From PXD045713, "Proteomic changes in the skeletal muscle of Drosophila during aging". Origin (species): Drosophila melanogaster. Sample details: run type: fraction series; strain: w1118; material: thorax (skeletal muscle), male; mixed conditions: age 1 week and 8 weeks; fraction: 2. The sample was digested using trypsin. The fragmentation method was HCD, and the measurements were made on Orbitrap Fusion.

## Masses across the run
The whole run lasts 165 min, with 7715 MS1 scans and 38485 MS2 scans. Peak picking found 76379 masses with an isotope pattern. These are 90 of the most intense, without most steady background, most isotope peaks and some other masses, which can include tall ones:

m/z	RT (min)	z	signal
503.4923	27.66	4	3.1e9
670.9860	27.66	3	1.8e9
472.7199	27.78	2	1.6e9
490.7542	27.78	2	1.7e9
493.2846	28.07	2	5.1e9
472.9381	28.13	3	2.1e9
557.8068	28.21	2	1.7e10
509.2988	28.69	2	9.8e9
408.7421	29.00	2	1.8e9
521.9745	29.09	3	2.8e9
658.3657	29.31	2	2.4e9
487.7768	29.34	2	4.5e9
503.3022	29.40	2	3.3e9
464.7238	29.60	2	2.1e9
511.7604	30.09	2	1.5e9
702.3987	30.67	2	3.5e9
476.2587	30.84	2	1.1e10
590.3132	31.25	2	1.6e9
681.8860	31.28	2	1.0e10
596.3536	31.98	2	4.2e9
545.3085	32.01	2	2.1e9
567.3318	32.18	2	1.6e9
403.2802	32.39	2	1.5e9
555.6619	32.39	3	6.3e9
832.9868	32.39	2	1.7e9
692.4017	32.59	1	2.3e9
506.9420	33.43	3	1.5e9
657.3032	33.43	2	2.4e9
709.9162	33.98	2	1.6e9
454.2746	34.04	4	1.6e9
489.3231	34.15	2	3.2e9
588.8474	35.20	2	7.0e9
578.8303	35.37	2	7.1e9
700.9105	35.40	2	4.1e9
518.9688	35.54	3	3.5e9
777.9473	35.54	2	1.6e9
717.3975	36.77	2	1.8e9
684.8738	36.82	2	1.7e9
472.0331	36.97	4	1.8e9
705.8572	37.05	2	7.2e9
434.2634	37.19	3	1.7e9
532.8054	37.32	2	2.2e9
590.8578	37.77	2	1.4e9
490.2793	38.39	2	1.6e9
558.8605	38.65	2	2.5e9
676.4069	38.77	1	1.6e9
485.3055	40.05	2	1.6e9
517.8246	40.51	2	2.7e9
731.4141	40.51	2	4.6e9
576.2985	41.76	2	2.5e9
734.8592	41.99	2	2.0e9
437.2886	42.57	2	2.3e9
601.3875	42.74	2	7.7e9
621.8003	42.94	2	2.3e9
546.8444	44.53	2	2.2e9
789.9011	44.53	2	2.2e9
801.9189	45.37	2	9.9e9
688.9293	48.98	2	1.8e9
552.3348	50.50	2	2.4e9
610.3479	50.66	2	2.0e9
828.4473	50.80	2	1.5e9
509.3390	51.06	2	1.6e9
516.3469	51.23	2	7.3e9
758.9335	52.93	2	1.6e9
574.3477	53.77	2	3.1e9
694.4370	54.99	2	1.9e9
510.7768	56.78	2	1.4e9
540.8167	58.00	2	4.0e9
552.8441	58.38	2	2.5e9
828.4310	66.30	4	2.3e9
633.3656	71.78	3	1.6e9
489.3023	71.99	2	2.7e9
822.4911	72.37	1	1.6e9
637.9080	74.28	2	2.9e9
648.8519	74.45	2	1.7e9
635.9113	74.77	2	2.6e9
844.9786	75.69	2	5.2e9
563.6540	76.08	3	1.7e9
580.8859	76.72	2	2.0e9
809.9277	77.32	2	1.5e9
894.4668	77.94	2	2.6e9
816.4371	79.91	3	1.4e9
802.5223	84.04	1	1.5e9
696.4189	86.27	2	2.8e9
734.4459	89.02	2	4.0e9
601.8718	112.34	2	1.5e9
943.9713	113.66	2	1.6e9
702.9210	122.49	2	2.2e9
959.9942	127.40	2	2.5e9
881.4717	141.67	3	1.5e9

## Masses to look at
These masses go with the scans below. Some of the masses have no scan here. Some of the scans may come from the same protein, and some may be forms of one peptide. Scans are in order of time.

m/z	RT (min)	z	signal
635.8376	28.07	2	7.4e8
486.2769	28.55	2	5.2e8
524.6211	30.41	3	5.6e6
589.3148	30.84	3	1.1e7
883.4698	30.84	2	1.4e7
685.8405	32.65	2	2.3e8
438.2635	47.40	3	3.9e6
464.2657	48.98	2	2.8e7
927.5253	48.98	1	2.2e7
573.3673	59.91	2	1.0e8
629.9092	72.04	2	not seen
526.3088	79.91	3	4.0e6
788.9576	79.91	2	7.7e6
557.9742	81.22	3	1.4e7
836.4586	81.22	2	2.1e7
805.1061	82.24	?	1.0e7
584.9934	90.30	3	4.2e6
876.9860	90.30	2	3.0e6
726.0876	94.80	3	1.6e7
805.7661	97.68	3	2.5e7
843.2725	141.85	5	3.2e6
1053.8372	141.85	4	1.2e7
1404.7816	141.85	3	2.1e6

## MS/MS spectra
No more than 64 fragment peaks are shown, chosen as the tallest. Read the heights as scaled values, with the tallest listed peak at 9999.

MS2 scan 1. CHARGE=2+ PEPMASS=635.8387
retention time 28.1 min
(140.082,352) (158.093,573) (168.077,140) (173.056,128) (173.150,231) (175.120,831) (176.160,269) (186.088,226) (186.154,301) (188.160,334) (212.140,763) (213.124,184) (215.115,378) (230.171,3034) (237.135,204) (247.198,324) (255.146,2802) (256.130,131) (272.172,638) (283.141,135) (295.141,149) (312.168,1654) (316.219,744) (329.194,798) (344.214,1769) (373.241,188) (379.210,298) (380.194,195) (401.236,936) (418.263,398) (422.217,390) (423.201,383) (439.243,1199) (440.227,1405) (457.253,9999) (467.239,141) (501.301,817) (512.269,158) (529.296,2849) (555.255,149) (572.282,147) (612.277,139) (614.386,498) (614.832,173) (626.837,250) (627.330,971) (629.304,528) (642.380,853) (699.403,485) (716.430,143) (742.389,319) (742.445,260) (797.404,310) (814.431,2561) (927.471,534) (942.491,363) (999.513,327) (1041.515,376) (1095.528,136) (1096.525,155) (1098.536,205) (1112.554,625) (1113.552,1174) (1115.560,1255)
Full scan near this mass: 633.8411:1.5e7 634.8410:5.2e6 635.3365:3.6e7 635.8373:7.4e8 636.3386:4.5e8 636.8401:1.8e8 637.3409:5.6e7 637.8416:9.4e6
Match: [TMT6plex]-NGQIGDQGPR
P(correct): 0.99
Source protein: Viking, isoform A (vkg, Q9VMV5)
Peaks accounted for: 158.093 y_1-NH3, 173.056 int. GD, 175.120 y_1, 186.088 int. GQ, 230.171 cleaved tag, 255.146 y_2-NH3, 272.172 y_2, 283.141 int. QGP, 312.168 y_3-NH3, 316.219 a_1, 329.194 y_3, 344.214 b_1, 373.241 a_2, 401.236 b_2, 439.243 y_4-H2O, 440.227 y_4-NH3, 457.253 y_4, 501.301 a_3, 512.269 b_3-NH3, 529.296 b_3, 555.255 y_5-NH3, 572.282 y_5, 612.277 y_6-NH3, 614.386 a_4, 626.837 precursor-H2O++, 627.330 precursor-NH3++, 629.304 y_6, 642.380 b_4, 699.403 b_5, 742.389 y_7, 797.404 b_6-NH3, 814.431 b_6, 927.471 y_9, 942.491 b_7, 999.513 b_8

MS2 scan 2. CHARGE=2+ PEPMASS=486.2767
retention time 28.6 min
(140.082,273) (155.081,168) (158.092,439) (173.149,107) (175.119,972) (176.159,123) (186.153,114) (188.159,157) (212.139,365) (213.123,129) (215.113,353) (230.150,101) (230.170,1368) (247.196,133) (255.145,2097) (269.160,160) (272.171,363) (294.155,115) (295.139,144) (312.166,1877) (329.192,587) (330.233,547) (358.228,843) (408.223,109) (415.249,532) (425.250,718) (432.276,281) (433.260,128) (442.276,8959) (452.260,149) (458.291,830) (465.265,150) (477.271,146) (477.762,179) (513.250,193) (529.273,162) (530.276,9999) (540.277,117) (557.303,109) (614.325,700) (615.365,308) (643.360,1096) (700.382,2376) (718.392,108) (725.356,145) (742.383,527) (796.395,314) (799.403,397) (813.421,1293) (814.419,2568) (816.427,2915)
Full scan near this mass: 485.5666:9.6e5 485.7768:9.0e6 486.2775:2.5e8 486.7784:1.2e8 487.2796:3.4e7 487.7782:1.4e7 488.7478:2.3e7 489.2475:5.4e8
Match: [TMT6plex]-QGDIGPR
P(correct): 0.99
Source protein: Viking, isoform A (vkg, Q9VMV5)
Peaks accounted for: 155.081 int. GP, 158.092 y_1-NH3, 175.119 y_1, 230.170 cleaved tag, 255.145 y_2-NH3, 272.171 y_2, 312.166 y_3-NH3, 329.192 y_3, 330.233 a_1, 358.228 b_1, 415.249 b_2, 425.250 y_4-NH3, 442.276 y_4, 477.271 precursor-H2O++, 477.762 precursor-NH3++, 513.250 b_3-NH3, 530.276 b_3, 540.277 y_5-NH3, 557.303 y_5, 614.325 y_6, 615.365 a_4, 643.360 b_4, 700.382 b_5

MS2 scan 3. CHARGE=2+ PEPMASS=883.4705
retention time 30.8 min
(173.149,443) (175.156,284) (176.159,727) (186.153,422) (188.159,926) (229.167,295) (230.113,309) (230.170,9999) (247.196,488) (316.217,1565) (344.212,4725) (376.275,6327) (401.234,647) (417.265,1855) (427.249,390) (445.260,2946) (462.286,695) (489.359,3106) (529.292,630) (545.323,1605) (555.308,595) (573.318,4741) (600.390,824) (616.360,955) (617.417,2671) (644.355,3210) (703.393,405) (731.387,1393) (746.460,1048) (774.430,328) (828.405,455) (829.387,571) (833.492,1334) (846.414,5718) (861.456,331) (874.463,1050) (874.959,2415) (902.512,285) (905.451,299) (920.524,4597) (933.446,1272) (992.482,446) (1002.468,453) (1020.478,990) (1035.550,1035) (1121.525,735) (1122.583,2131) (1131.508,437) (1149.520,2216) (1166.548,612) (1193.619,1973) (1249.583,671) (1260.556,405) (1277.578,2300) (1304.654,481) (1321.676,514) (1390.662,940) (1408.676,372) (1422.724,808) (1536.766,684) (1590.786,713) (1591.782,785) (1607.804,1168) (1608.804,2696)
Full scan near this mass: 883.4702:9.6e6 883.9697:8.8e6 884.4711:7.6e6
Match: [TMT6plex]-NTQASDSSEQLK[TMT6plex]
P(correct): 0.99
Source protein: Golgin-245 (Golgin245, Q9W1R3)
Peaks accounted for: 230.113 int. TQ, 230.170 cleaved tag, 316.217 a_1, 344.212 b_1, 376.275 y_1, 417.265 a_2, 427.249 b_2-H2O, 445.260 b_2, 489.359 y_2, 545.323 a_3, 555.308 b_3-H2O, 573.318 b_3, 600.390 y_3-NH3, 616.360 a_4, 617.417 y_3, 644.355 b_4, 703.393 a_5, 731.387 b_5, 746.460 y_4, 828.405 b_6-H2O, 829.387 b_6-NH3, 833.492 y_5, 846.414 b_6, 874.463 precursor-H2O++, 874.959 precursor-NH3++, 902.512 y_6-H2O, 905.451 a_7, 920.524 y_6, 933.446 b_7, 992.482 a_8, 1002.468 b_8-H2O, 1020.478 b_8, 1035.550 y_7, 1121.525 a_9, 1122.583 y_8, 1131.508 b_9-H2O, 1149.520 b_9, 1193.619 y_9, 1249.583 a_10, 1260.556 b_10-NH3, 1277.578 b_10, 1304.654 y_10-NH3, 1321.676 y_10, 1390.662 b_11, 1422.724 y_11

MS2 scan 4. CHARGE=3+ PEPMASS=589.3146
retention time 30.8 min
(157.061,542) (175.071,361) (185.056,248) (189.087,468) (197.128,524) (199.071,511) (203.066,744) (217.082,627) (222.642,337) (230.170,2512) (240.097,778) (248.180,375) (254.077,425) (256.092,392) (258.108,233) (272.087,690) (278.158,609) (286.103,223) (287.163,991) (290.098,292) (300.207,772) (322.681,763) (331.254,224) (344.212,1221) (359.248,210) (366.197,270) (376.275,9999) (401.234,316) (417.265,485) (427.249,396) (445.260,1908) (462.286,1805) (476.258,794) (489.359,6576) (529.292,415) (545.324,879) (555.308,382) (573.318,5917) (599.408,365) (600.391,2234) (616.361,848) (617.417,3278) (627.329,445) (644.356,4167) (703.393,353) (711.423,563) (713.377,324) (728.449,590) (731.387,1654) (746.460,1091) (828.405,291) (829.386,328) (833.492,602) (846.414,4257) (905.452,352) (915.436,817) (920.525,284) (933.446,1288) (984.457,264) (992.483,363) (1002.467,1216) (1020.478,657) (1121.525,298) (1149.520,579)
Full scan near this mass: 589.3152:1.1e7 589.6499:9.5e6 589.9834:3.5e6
The same neutral mass as scan 3, in a different charge state and at about the same time. The peaks in common include that scan's b_8, b_9, y_1, y_2, y_3, y_4, y_5 and y_6.
Match: [TMT6plex]-NTQASDSSEQLK[TMT6plex]
P(correct): 0.99
Source protein: Golgin-245 (Golgin245, Q9W1R3)
Peaks accounted for: 157.061 int. SS-H2O, 175.071 int. SS, 185.056 int. SD-H2O, 189.087 int. SE-CO, 199.071 int. SE-H2O, 203.066 int. SD, 217.082 int. SE, 230.170 cleaved tag, 240.097 int. EQ-H2O, 258.108 int. EQ, 272.087 int. SDS-H2O, 290.098 int. SDS, 344.212 b_1, 359.248 y_1-NH3, 376.275 y_1, 417.265 a_2, 427.249 b_2-H2O, 445.260 b_2, 489.359 y_2, 545.324 a_3, 555.308 b_3-H2O, 573.318 b_3, 599.408 y_3-H2O, 600.391 y_3-NH3, 616.361 a_4, 617.417 y_3, 627.329 b_4-NH3, 644.356 b_4, 703.393 a_5, 713.377 b_5-H2O, 728.449 y_4-H2O, 731.387 b_5, 746.460 y_4, 828.405 b_6-H2O, 829.386 b_6-NH3, 833.492 y_5, 846.414 b_6, 905.452 a_7, 915.436 b_7-H2O, 920.525 y_6, 933.446 b_7, 992.483 a_8, 1002.467 b_8-H2O, 1020.478 b_8, 1121.525 a_9, 1149.520 b_9

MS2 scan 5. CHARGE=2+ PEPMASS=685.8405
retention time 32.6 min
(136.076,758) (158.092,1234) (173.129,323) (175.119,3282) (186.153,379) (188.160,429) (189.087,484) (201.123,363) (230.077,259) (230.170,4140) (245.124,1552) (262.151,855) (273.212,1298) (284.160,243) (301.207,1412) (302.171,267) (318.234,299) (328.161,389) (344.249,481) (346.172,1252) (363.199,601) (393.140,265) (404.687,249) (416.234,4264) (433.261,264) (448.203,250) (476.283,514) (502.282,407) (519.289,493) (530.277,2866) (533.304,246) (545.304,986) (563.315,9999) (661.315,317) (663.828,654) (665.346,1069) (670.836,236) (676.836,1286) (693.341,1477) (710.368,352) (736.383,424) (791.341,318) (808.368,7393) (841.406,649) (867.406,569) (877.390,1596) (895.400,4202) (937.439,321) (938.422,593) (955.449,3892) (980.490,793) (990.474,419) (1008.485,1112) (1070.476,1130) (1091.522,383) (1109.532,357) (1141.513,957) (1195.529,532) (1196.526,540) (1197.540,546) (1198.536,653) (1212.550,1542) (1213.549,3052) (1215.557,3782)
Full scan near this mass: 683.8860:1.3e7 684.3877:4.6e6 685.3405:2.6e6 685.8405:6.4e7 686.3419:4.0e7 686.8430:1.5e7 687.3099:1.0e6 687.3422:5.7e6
Match: [TMT6plex]-ADNYDSLTSR
P(correct): 0.99
Source protein: Multiple inositol polyphosphate phosphatase 1 (Mipp1, Q9VV72)
Peaks accounted for: 136.076 imm Y, 158.092 y_1-NH3, 173.129 int. SL-CO, 175.119 y_1, 189.087 int. TS, 201.123 int. SL, 230.077 int. DN, 230.170 cleaved tag, 245.124 y_2-NH3, 262.151 y_2, 273.212 a_1, 284.160 int. SLT-H2O, 301.207 b_1, 302.171 int. SLT, 346.172 y_3-NH3, 363.199 y_3, 393.140 int. DNY, 416.234 b_2, 476.283 y_4, 502.282 a_3, 530.277 b_3, 545.304 y_5-H2O, 563.315 y_5, 661.315 y_6-NH3, 665.346 a_4, 676.836 precursor-H2O++, 693.341 b_4, 791.341 b_5-NH3, 808.368 b_5, 841.406 y_7, 867.406 a_6, 877.390 b_6-H2O, 895.400 b_6, 937.439 y_8-H2O, 938.422 y_8-NH3, 955.449 y_8, 980.490 a_7, 990.474 b_7-H2O, 1008.485 b_7, 1070.476 y_9, 1091.522 b_8-H2O, 1109.532 b_8

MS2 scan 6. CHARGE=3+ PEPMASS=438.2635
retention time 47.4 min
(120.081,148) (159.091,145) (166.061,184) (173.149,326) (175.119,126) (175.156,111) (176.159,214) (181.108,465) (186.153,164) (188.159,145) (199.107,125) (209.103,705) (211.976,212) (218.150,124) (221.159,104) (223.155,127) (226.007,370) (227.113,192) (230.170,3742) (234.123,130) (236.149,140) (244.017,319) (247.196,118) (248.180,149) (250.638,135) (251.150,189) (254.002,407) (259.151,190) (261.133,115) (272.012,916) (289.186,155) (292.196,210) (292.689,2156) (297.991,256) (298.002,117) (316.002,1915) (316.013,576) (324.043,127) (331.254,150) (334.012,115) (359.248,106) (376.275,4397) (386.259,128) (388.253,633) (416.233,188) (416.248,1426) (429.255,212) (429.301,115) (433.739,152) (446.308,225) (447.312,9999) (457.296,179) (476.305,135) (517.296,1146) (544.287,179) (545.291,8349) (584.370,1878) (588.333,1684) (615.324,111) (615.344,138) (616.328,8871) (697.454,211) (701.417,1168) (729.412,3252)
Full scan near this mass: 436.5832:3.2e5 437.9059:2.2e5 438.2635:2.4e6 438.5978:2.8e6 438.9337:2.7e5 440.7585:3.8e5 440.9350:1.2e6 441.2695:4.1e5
Match: [TMT6plex]-WEALHAK[TMT6plex]
P(correct): 0.99
Source protein: Holocytochrome c-type synthase (Cchl, Q9VD55)
Peaks accounted for: 159.091 imm W, 181.108 int. HA-CO, 209.103 int. HA, 223.155 int. LH-CO, 230.170 cleaved tag, 251.150 int. LH, 292.689 y_3++, 359.248 y_1-NH3, 376.275 y_1, 388.253 a_1, 416.248 b_1, 429.301 y_2-H2O, 433.739 b_5++, 447.312 y_2, 517.296 a_2, 545.291 b_2, 584.370 y_3, 588.333 a_3, 616.328 b_3, 697.454 y_4, 701.417 a_4, 729.412 b_4

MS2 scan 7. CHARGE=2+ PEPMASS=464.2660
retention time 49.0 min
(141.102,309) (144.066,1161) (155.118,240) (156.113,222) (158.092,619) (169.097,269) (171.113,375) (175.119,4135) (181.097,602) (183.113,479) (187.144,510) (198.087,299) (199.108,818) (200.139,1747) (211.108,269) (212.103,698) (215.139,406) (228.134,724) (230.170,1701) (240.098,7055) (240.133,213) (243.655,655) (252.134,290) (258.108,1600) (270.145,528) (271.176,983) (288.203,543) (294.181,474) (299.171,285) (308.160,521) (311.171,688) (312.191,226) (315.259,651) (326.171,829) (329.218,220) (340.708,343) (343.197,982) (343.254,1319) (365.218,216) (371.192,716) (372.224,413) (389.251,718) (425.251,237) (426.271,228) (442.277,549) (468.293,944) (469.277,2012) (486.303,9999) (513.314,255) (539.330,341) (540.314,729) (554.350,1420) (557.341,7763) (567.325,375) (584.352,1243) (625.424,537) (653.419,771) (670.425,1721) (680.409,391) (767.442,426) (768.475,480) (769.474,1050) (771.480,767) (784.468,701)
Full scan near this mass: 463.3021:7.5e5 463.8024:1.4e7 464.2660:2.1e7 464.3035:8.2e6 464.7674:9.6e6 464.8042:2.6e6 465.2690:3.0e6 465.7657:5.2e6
Match: [Acetyl]-TNLAPTIR
P(correct): 0.99
Source protein: LD24696p (Ar4, Q7JVH6)
Peaks accounted for: 141.102 int. AP-CO, 144.066 b_1, 158.092 y_1-NH3, 169.097 int. AP, 171.113 int. PT-CO, 175.119 y_1, 181.097 int. PT-H2O, 187.144 int. TI-CO, 199.108 int. PT, 200.139 int. NL-CO, 215.139 int. TI, 228.134 int. NL, 240.098 b_2-H2O, 243.655 y_4++, 252.134 int. APT-H2O, 258.108 b_2, 270.145 int. APT, 271.176 y_2-NH3, 288.203 y_2, 294.181 int. PTI-H2O, 299.171 int. NLA, 312.191 int. PTI, 343.197 a_3, 371.192 b_3, 372.224 y_3-NH3, 389.251 y_3, 468.293 y_4-H2O, 469.277 y_4-NH3, 486.303 y_4, 539.330 y_5-H2O, 540.314 y_5-NH3, 557.341 y_5, 670.425 y_6, 767.442 y_7-NH3, 784.468 y_7

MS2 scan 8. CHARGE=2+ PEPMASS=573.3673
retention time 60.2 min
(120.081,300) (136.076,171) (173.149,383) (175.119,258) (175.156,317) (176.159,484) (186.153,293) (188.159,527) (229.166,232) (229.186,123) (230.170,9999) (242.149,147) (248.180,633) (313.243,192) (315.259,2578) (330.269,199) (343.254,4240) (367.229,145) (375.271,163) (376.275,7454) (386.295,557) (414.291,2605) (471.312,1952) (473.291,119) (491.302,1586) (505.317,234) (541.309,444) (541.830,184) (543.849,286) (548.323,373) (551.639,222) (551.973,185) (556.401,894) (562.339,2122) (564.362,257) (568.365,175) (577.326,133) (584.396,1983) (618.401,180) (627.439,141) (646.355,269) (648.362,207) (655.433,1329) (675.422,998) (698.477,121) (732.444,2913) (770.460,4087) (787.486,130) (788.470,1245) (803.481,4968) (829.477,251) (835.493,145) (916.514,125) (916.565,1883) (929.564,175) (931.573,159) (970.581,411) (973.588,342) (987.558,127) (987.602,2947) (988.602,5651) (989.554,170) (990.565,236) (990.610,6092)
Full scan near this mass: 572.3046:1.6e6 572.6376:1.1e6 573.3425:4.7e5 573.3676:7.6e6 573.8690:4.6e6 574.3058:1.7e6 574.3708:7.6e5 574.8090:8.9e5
Match: unknown

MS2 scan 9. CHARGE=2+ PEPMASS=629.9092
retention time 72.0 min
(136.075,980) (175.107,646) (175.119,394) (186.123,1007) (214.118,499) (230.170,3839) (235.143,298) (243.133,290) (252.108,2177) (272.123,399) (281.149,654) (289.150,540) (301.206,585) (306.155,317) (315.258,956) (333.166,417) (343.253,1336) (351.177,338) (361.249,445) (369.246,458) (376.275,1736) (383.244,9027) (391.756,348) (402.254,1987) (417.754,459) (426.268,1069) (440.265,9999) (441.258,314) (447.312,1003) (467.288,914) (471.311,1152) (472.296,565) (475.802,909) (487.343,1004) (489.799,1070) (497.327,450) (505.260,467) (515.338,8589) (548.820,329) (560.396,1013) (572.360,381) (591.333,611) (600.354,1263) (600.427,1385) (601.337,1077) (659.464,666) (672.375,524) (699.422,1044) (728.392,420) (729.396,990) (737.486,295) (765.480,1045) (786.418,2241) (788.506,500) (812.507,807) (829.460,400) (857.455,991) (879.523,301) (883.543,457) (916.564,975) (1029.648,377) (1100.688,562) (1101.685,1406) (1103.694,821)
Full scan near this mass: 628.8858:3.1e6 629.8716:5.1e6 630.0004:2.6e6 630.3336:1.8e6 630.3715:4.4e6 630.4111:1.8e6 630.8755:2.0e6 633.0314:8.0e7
Match: [TMT6plex]-IQEVLAK[TMT6plex]
P(correct): 0.90
Source protein: Sulfotransferase 3, isoform C (St3, A0A0B4KF40)
Peaks accounted for: 230.170 cleaved tag, 315.258 a_1, 343.253 b_1, 376.275 y_1, 447.312 y_2, 471.311 b_2, 560.396 y_3, 572.360 a_3, 600.354 b_3, 659.464 y_4, 699.422 b_4, 788.506 y_5, 812.507 b_5, 883.543 b_6, 916.564 y_6

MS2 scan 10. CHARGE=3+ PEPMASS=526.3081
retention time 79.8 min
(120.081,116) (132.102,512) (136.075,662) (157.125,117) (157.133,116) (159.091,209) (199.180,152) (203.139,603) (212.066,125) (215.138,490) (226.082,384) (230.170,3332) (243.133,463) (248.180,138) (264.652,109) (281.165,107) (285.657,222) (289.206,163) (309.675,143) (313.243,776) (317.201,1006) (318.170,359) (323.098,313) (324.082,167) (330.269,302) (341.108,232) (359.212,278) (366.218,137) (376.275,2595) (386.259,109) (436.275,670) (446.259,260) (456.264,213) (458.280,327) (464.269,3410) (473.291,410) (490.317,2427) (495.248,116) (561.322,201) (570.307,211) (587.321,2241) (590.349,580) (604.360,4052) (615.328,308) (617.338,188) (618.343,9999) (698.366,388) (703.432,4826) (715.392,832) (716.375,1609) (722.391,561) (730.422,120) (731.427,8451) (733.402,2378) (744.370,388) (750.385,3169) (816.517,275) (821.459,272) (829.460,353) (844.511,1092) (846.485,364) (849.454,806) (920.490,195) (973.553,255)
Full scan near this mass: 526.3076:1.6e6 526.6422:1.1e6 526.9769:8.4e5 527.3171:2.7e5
Match: [TMT6plex]-SFPGLLENNK[TMT6plex]
P(correct): 0.99
Source protein: Ran-binding proteins 9/10 homolog (RanBPM, Q4Z8K6)
Peaks accounted for: 120.081 imm F, 215.138 int. LE-CO, 230.170 cleaved tag, 243.133 int. LE, 289.206 a_1, 317.201 b_1, 376.275 y_1, 436.275 a_2, 446.259 b_2-H2O, 464.269 b_2, 473.291 y_2-NH3, 490.317 y_2, 561.322 b_3, 590.349 a_4, 604.360 y_3, 618.343 b_4, 703.432 a_5, 715.392 y_4-H2O, 716.375 y_4-NH3, 731.427 b_5, 733.402 y_4, 816.517 a_6, 829.460 y_5-NH3, 844.511 b_6, 846.485 y_5, 973.553 b_7

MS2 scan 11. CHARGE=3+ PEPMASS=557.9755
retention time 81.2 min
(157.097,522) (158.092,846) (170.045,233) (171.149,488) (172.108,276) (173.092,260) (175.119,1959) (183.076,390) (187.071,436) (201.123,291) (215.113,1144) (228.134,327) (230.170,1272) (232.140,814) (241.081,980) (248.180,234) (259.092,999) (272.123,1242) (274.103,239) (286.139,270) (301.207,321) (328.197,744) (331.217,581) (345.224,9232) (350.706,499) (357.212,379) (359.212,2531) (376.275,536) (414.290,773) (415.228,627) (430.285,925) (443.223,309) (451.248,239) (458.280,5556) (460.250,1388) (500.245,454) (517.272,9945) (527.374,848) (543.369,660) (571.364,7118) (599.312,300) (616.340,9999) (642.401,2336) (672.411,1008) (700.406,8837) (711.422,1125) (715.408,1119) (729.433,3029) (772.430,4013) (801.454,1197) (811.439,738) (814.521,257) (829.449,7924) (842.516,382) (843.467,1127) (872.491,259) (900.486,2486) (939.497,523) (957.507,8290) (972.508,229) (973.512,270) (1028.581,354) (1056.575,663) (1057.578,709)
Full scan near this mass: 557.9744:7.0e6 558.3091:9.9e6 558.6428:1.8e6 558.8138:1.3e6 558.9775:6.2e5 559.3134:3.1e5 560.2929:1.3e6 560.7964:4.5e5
Match: [TMT6plex]-EVLEEAGVVGDLGR
P(correct): 0.99
Source protein: diphosphoinositol-polyphosphate diphosphatase (Aps, Q7JVG2)
Peaks accounted for: 157.097 int. GV, 158.092 y_1-NH3, 175.119 y_1, 215.113 y_2-NH3, 228.134 int. AGV, 230.170 cleaved tag, 232.140 y_2, 241.081 int. EE-H2O, 259.092 int. EE, 272.123 int. VGD, 286.139 int. GDL, 328.197 y_3-NH3, 331.217 a_1, 345.224 y_3, 359.212 b_1, 430.285 a_2, 443.223 y_4-NH3, 458.280 b_2, 460.250 y_4, 500.245 y_5-NH3, 517.272 y_5, 543.369 a_3, 571.364 b_3, 599.312 y_6-NH3, 616.340 y_6, 672.411 a_4, 700.406 b_4, 715.408 y_7, 772.430 y_8, 801.454 a_5, 811.439 b_5-H2O, 829.449 b_5, 843.467 y_9, 872.491 a_6, 900.486 b_6, 939.497 b_7-H2O, 957.507 b_7, 972.508 y_10, 973.512 y_10 M+1, 1028.581 a_8, 1056.575 b_8, 1057.578 b_8 M+1

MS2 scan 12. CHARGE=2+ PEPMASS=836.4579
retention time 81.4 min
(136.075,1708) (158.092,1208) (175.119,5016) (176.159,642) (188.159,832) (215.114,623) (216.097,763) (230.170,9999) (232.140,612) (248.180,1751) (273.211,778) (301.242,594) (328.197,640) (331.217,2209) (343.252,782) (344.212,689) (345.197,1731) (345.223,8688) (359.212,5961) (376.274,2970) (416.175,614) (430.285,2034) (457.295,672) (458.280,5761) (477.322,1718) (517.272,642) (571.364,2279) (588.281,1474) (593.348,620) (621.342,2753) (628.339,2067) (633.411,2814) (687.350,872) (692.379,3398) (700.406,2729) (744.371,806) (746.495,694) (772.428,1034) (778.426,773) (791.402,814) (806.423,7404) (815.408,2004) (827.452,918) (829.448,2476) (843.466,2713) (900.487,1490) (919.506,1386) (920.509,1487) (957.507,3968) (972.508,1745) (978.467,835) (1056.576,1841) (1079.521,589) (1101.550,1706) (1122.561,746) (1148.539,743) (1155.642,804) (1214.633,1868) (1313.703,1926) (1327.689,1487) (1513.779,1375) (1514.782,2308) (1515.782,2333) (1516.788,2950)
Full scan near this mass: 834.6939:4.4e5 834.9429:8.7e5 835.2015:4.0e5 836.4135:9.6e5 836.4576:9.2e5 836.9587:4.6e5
The same neutral mass as scan 11, at another charge and at about the same time. The peaks in common include that scan's b_8, y_1, y_2, y_3, y_5, y_8, y_9 and y_10.
Match: [TMT6plex]-EVLEEAGVVGDLGR
P(correct): 0.99
Source protein: diphosphoinositol-polyphosphate diphosphatase (Aps, Q7JVG2)
Peaks accounted for: 158.092 y_1-NH3, 175.119 y_1, 215.114 y_2-NH3, 230.170 cleaved tag, 232.140 y_2, 328.197 y_3-NH3, 331.217 a_1, 345.223 y_3, 359.212 b_1, 430.285 a_2, 458.280 b_2, 517.272 y_5, 571.364 b_3, 700.406 b_4, 772.428 y_8, 827.452 precursor-H2O++, 829.448 b_5, 843.466 y_9, 900.487 b_6, 957.507 b_7, 972.508 y_10, 1056.576 b_8, 1101.550 y_11, 1155.642 b_9, 1214.633 y_12, 1313.703 y_13, 1327.689 b_11

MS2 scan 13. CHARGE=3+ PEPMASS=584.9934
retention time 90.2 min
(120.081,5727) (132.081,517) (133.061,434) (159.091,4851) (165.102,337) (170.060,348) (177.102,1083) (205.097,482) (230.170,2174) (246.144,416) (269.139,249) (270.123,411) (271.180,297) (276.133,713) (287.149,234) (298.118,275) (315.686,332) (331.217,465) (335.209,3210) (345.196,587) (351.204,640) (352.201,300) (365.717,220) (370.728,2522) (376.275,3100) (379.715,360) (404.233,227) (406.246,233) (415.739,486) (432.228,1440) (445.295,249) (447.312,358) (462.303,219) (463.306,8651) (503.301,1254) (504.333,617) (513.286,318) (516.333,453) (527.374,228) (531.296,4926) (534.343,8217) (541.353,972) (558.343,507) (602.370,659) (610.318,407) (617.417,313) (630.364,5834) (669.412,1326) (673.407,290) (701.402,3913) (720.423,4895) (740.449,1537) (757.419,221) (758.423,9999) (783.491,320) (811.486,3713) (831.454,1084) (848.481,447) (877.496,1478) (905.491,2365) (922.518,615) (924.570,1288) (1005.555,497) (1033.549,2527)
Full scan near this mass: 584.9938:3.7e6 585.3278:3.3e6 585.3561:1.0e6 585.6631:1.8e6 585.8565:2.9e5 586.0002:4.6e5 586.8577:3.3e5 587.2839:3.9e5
Match: [TMT6plex]-DSVVAGFQWASK[TMT6plex]
P(correct): 0.99
Source protein: Eukaryotic translation elongation factor 2 (eEF2, P13060)
Peaks accounted for: 120.081 imm F, 159.091 imm W, 177.102 int. GF-CO, 205.097 int. GF, 230.170 cleaved tag, 276.133 int. FQ, 345.196 b_1, 352.201 y_4-NH3++, 376.275 y_1, 404.233 a_2, 415.739 y_5-H2O++, 432.228 b_2, 445.295 y_2-H2O, 463.306 y_2, 503.301 a_3, 513.286 b_3-H2O, 516.333 y_3-H2O, 531.296 b_3, 534.343 y_3, 602.370 a_4, 630.364 b_4, 673.407 a_5, 701.402 b_5, 720.423 y_4, 758.423 b_6, 831.454 y_5-NH3, 848.481 y_5, 877.496 a_7, 905.491 b_7, 1005.555 a_8, 1033.549 b_8

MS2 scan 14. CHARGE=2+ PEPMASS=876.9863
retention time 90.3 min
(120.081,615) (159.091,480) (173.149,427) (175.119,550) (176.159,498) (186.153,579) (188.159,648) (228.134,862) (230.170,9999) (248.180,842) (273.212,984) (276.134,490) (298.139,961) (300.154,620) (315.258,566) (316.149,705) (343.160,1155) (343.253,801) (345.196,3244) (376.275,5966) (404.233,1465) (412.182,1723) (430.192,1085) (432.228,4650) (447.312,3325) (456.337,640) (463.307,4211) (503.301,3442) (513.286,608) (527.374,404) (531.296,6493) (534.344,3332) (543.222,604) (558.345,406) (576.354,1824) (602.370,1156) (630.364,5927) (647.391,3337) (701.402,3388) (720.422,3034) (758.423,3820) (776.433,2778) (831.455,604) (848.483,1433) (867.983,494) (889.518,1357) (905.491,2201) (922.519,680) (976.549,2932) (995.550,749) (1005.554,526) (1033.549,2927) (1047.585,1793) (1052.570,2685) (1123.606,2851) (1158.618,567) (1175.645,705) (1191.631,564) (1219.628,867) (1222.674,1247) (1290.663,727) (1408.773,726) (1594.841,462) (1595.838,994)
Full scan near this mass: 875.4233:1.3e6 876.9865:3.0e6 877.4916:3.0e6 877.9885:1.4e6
Same neutral mass as scan 13, in a different charge state and at about the same time. Shared peaks include scan 13's b_6, b_7, b_8, y_1, y_2, y_3, y_4 and y_5.
Match: [TMT6plex]-DSVVAGFQWASK[TMT6plex]
P(correct): 0.99
Source protein: Eukaryotic translation elongation factor 2 (eEF2, P13060)
Peaks accounted for: 120.081 imm F, 159.091 imm W, 228.134 int. VAG, 230.170 cleaved tag, 276.134 int. FQ, 345.196 b_1, 376.275 y_1, 404.233 a_2, 432.228 b_2, 463.307 y_2, 503.301 a_3, 513.286 b_3-H2O, 531.296 b_3, 534.344 y_3, 602.370 a_4, 630.364 b_4, 701.402 b_5, 720.422 y_4, 758.423 b_6, 831.455 y_5-NH3, 848.483 y_5, 867.983 precursor-H2O++, 905.491 b_7, 995.550 y_6, 1005.554 a_8, 1033.549 b_8, 1052.570 y_7, 1123.606 y_8, 1191.631 a_9, 1219.628 b_9, 1222.674 y_9, 1290.663 b_10, 1408.773 y_11

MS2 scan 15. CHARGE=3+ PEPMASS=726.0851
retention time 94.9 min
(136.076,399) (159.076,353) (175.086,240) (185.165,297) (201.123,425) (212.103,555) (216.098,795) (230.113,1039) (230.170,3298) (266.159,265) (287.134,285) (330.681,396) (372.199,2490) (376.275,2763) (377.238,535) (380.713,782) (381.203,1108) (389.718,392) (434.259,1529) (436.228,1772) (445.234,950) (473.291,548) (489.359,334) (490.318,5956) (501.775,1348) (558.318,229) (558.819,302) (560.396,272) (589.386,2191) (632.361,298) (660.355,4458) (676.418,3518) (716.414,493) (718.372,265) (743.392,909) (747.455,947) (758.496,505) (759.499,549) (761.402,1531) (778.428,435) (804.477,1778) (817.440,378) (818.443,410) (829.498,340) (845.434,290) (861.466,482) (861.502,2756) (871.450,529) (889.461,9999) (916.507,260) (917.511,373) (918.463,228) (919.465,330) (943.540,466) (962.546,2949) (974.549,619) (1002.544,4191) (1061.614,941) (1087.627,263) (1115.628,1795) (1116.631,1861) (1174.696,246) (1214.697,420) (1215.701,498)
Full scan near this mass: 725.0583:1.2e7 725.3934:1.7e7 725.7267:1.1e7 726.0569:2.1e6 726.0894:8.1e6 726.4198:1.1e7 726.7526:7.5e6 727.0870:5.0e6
Match: [TMT6plex]-FGPETQILVTGGASVNK[TMT6plex]
P(correct): 0.99
Source protein: Xylulose kinase (Dmel\CG3534, Q9VEQ0)
Peaks accounted for: 159.076 int. TG, 201.123 int. VT, 212.103 int. TQ-H2O, 216.098 int. TGG, 230.113 int. TQ, 230.170 cleaved tag, 287.134 int. TGGA, 376.275 y_1, 377.238 b_1, 434.259 b_2, 473.291 y_2-NH3, 490.318 y_2, 589.386 y_3, 632.361 a_4, 660.355 b_4, 676.418 y_4, 743.392 b_5-H2O, 747.455 y_5, 761.402 b_5, 804.477 y_6, 861.466 a_6, 861.502 y_7, 871.450 b_6-H2O, 889.461 b_6, 962.546 y_8, 974.549 a_7, 1002.544 b_7, 1061.614 y_9, 1087.627 a_8, 1115.628 b_8, 1116.631 b_8 M+1, 1174.696 y_10, 1214.697 b_9, 1215.701 b_9 M+1

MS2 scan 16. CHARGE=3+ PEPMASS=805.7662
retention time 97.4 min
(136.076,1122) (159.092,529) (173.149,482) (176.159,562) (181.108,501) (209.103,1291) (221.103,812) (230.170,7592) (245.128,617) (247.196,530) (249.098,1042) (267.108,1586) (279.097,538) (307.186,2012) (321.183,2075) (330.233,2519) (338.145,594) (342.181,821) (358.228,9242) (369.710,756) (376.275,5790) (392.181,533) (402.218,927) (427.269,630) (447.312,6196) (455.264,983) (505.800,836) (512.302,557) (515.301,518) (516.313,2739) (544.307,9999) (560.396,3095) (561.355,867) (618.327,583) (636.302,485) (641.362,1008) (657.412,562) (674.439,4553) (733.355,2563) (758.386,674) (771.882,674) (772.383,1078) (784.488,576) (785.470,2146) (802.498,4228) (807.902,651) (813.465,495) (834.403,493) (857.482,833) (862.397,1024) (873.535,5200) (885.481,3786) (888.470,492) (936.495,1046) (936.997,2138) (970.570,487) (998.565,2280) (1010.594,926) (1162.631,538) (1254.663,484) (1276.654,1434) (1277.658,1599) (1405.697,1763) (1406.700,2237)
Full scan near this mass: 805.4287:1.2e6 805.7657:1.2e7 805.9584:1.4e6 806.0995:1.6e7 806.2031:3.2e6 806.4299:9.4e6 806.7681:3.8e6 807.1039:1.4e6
Match: [TMT6plex]-QWPPFLYDEHAQNLAK[TMT6plex]
P(correct): 0.99
Source protein: LD24696p (Ar4, Q7JVH6)
Peaks accounted for: 136.076 imm Y, 159.092 imm W, 181.108 int. HA-CO, 209.103 int. HA, 230.170 cleaved tag, 245.128 int. PF, 249.098 int. EH-H2O, 267.108 int. EH, 279.097 int. YD, 330.233 a_1, 338.145 int. EHA, 342.181 int. PPF, 358.228 b_1, 376.275 y_1, 392.181 int. LYD, 447.312 y_2, 455.264 int. PPFL, 505.800 y_7++, 516.313 a_2, 544.307 b_2, 560.396 y_3, 618.327 int. PPFLY, 636.302 int. PFLYD, 641.362 b_3, 657.412 y_4-NH3, 674.439 y_4, 733.355 int. PPFLYD, 771.882 b_10++, 772.383 b_10++ M+1, 785.470 y_5-NH3, 802.498 y_5, 857.482 a_5, 873.535 y_6, 885.481 b_5, 936.495 y_14++, 936.997 y_14++ M+1, 970.570 a_6, 998.565 b_6, 1010.594 y_7, 1254.663 y_9, 1276.654 b_8, 1277.658 b_8 M+1, 1405.697 b_9, 1406.700 b_9 M+1

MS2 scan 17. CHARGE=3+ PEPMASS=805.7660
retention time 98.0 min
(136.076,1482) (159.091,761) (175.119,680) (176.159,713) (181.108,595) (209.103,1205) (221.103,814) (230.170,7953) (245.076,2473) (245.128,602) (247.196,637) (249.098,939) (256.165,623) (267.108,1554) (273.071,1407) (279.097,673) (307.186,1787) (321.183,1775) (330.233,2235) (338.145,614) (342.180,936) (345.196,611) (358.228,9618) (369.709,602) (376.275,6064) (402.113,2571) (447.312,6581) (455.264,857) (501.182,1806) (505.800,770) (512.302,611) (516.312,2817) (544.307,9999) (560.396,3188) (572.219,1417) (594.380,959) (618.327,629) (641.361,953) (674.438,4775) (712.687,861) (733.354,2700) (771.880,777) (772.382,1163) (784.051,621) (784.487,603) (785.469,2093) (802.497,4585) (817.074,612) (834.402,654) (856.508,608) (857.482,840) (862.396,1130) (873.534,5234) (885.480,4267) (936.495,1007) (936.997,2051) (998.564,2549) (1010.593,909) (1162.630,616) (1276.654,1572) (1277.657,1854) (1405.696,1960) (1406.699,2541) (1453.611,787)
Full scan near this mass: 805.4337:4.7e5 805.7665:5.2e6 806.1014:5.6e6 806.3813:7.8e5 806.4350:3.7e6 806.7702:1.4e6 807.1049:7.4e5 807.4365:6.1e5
Same precursor as scan 16. Shared peaks include that scan's y_2, y_3, y_4, y_5, y_6, y_7, y_7++ and y_14++.
Match: [TMT6plex]-QWPPFLYDEHAQNLAK[TMT6plex]
P(correct): 0.99
Source protein: LD24696p (Ar4, Q7JVH6)
Peaks accounted for: 136.076 imm Y, 159.091 imm W, 181.108 int. HA-CO, 209.103 int. HA, 230.170 cleaved tag, 245.076 int. DE, 245.128 int. PF, 249.098 int. EH-H2O, 267.108 int. EH, 279.097 int. YD, 330.233 a_1, 338.145 int. EHA, 342.180 int. PPF, 358.228 b_1, 376.275 y_1, 447.312 y_2, 455.264 int. PPFL, 505.800 y_7++, 516.312 a_2, 544.307 b_2, 560.396 y_3, 618.327 int. PPFLY, 641.361 b_3, 674.438 y_4, 733.354 int. PPFLYD, 771.880 b_10++, 772.382 b_10++ M+1, 785.469 y_5-NH3, 802.497 y_5, 856.508 y_6-NH3, 857.482 a_5, 873.534 y_6, 885.480 b_5, 936.495 y_14++, 936.997 y_14++ M+1, 998.564 b_6, 1010.593 y_7, 1276.654 b_8, 1277.657 b_8 M+1, 1405.696 b_9, 1406.699 b_9 M+1

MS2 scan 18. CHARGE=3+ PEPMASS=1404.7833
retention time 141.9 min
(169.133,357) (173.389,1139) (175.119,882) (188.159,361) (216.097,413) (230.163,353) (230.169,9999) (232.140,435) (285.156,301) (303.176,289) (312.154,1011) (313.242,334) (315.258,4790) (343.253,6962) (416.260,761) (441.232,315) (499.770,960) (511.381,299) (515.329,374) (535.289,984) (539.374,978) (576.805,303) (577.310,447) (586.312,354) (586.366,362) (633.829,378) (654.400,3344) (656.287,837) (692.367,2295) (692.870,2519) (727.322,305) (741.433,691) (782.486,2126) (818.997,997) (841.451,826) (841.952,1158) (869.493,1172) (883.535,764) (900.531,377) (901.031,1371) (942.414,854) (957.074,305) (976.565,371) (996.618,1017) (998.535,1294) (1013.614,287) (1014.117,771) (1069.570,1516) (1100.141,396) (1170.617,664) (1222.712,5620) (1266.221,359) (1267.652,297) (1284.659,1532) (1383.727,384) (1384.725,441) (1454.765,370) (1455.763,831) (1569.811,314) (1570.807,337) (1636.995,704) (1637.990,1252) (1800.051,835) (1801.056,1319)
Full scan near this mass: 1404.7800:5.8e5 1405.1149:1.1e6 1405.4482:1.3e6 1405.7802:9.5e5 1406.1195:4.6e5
Match: [TMT6plex]-IPVDSQEATNVANIYAVGDIIYGK[TMT6plex]PELTPVAVLAGR
P(correct): 0.99
Source protein: Thioredoxin reductase 1, mitochondrial (Trxr1, P91938)
Peaks accounted for: 175.119 y_1, 216.097 int. SQ, 230.169 cleaved tag, 232.140 y_2, 285.156 int. NVA, 303.176 y_3, 312.154 int. PVD, 315.258 a_1, 343.253 b_1, 416.260 y_4, 441.232 int. PELT, 511.381 a_3, 515.329 y_5, 539.374 b_3, 586.366 y_6, 654.400 b_4, 656.287 int. PVDSQE, 741.433 b_5, 782.486 y_8, 818.997 y_14++, 869.493 b_6, 883.535 y_9, 900.531 y_15++, 957.074 y_16++, 996.618 y_10, 998.535 b_7, 1013.614 y_17++, 1069.570 b_8, 1170.617 b_9, 1222.712 y_12, 1266.221 y_22++, 1284.659 b_10, 1383.727 b_11, 1384.725 b_11 M+1, 1454.765 b_12, 1636.995 y_14, 1637.990 y_14 M+1, 1800.051 y_15, 1801.056 y_15 M+1

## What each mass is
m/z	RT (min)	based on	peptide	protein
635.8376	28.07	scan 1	[TMT6plex]-NGQIGDQGPR	vkg
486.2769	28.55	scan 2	[TMT6plex]-QGDIGPR	vkg
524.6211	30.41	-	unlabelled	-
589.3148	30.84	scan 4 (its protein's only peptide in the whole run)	[TMT6plex]-NTQASDSSEQLK[TMT6plex]	Golgin245 (rests on one peptide)
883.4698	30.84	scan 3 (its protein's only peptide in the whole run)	[TMT6plex]-NTQASDSSEQLK[TMT6plex]	Golgin245 (rests on one peptide)
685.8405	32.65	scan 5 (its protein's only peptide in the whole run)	[TMT6plex]-ADNYDSLTSR	Mipp1 (rests on one peptide)
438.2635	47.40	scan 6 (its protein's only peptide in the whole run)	[TMT6plex]-WEALHAK[TMT6plex]	Cchl (rests on one peptide)
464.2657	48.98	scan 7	[Acetyl]-TNLAPTIR	Ar4
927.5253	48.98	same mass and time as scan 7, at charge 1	[Acetyl]-TNLAPTIR	Ar4
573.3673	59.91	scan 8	unlabelled	-
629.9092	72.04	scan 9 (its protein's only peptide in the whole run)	[TMT6plex]-IQEVLAK[TMT6plex]	St3 (rests on one peptide)
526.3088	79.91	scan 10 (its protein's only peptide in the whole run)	[TMT6plex]-SFPGLLENNK[TMT6plex]	RanBPM (rests on one peptide)
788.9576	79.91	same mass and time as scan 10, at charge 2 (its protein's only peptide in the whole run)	[TMT6plex]-SFPGLLENNK[TMT6plex]	RanBPM (rests on one peptide)
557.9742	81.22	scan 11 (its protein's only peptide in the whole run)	[TMT6plex]-EVLEEAGVVGDLGR	Aps (rests on one peptide)
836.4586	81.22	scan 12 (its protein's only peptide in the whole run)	[TMT6plex]-EVLEEAGVVGDLGR	Aps (rests on one peptide)
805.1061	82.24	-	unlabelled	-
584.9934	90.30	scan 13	[TMT6plex]-DSVVAGFQWASK[TMT6plex]	eEF2
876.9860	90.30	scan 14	[TMT6plex]-DSVVAGFQWASK[TMT6plex]	eEF2
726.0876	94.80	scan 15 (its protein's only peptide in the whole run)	[TMT6plex]-FGPETQILVTGGASVNK[TMT6plex]	Xylulose kinase (Q9VEQ0) (rests on one peptide)
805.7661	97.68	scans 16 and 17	[TMT6plex]-QWPPFLYDEHAQNLAK[TMT6plex]	Ar4
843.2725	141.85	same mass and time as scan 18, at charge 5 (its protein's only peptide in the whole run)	[TMT6plex]-IPVDSQEATNVANIYAVGDIIYGK[TMT6plex]PELTPVAVLAGR	Trxr1 (rests on one peptide)
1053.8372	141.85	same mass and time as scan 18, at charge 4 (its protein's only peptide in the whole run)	[TMT6plex]-IPVDSQEATNVANIYAVGDIIYGK[TMT6plex]PELTPVAVLAGR	Trxr1 (rests on one peptide)
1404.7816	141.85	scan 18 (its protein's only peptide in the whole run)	[TMT6plex]-IPVDSQEATNVANIYAVGDIIYGK[TMT6plex]PELTPVAVLAGR	Trxr1 (rests on one peptide)

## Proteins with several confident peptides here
- Scans 1 and 2: 2 peptides of Viking, isoform A (vkg, Q9VMV5). These scans cover residues 962-968 and 1144-1153 of its 1940 residues.
- Scans 7, 16 and 17: 2 peptides of LD24696p (Ar4, Q7JVH6). These scans cover residues 2-9 and 219-234 of its 311 residues.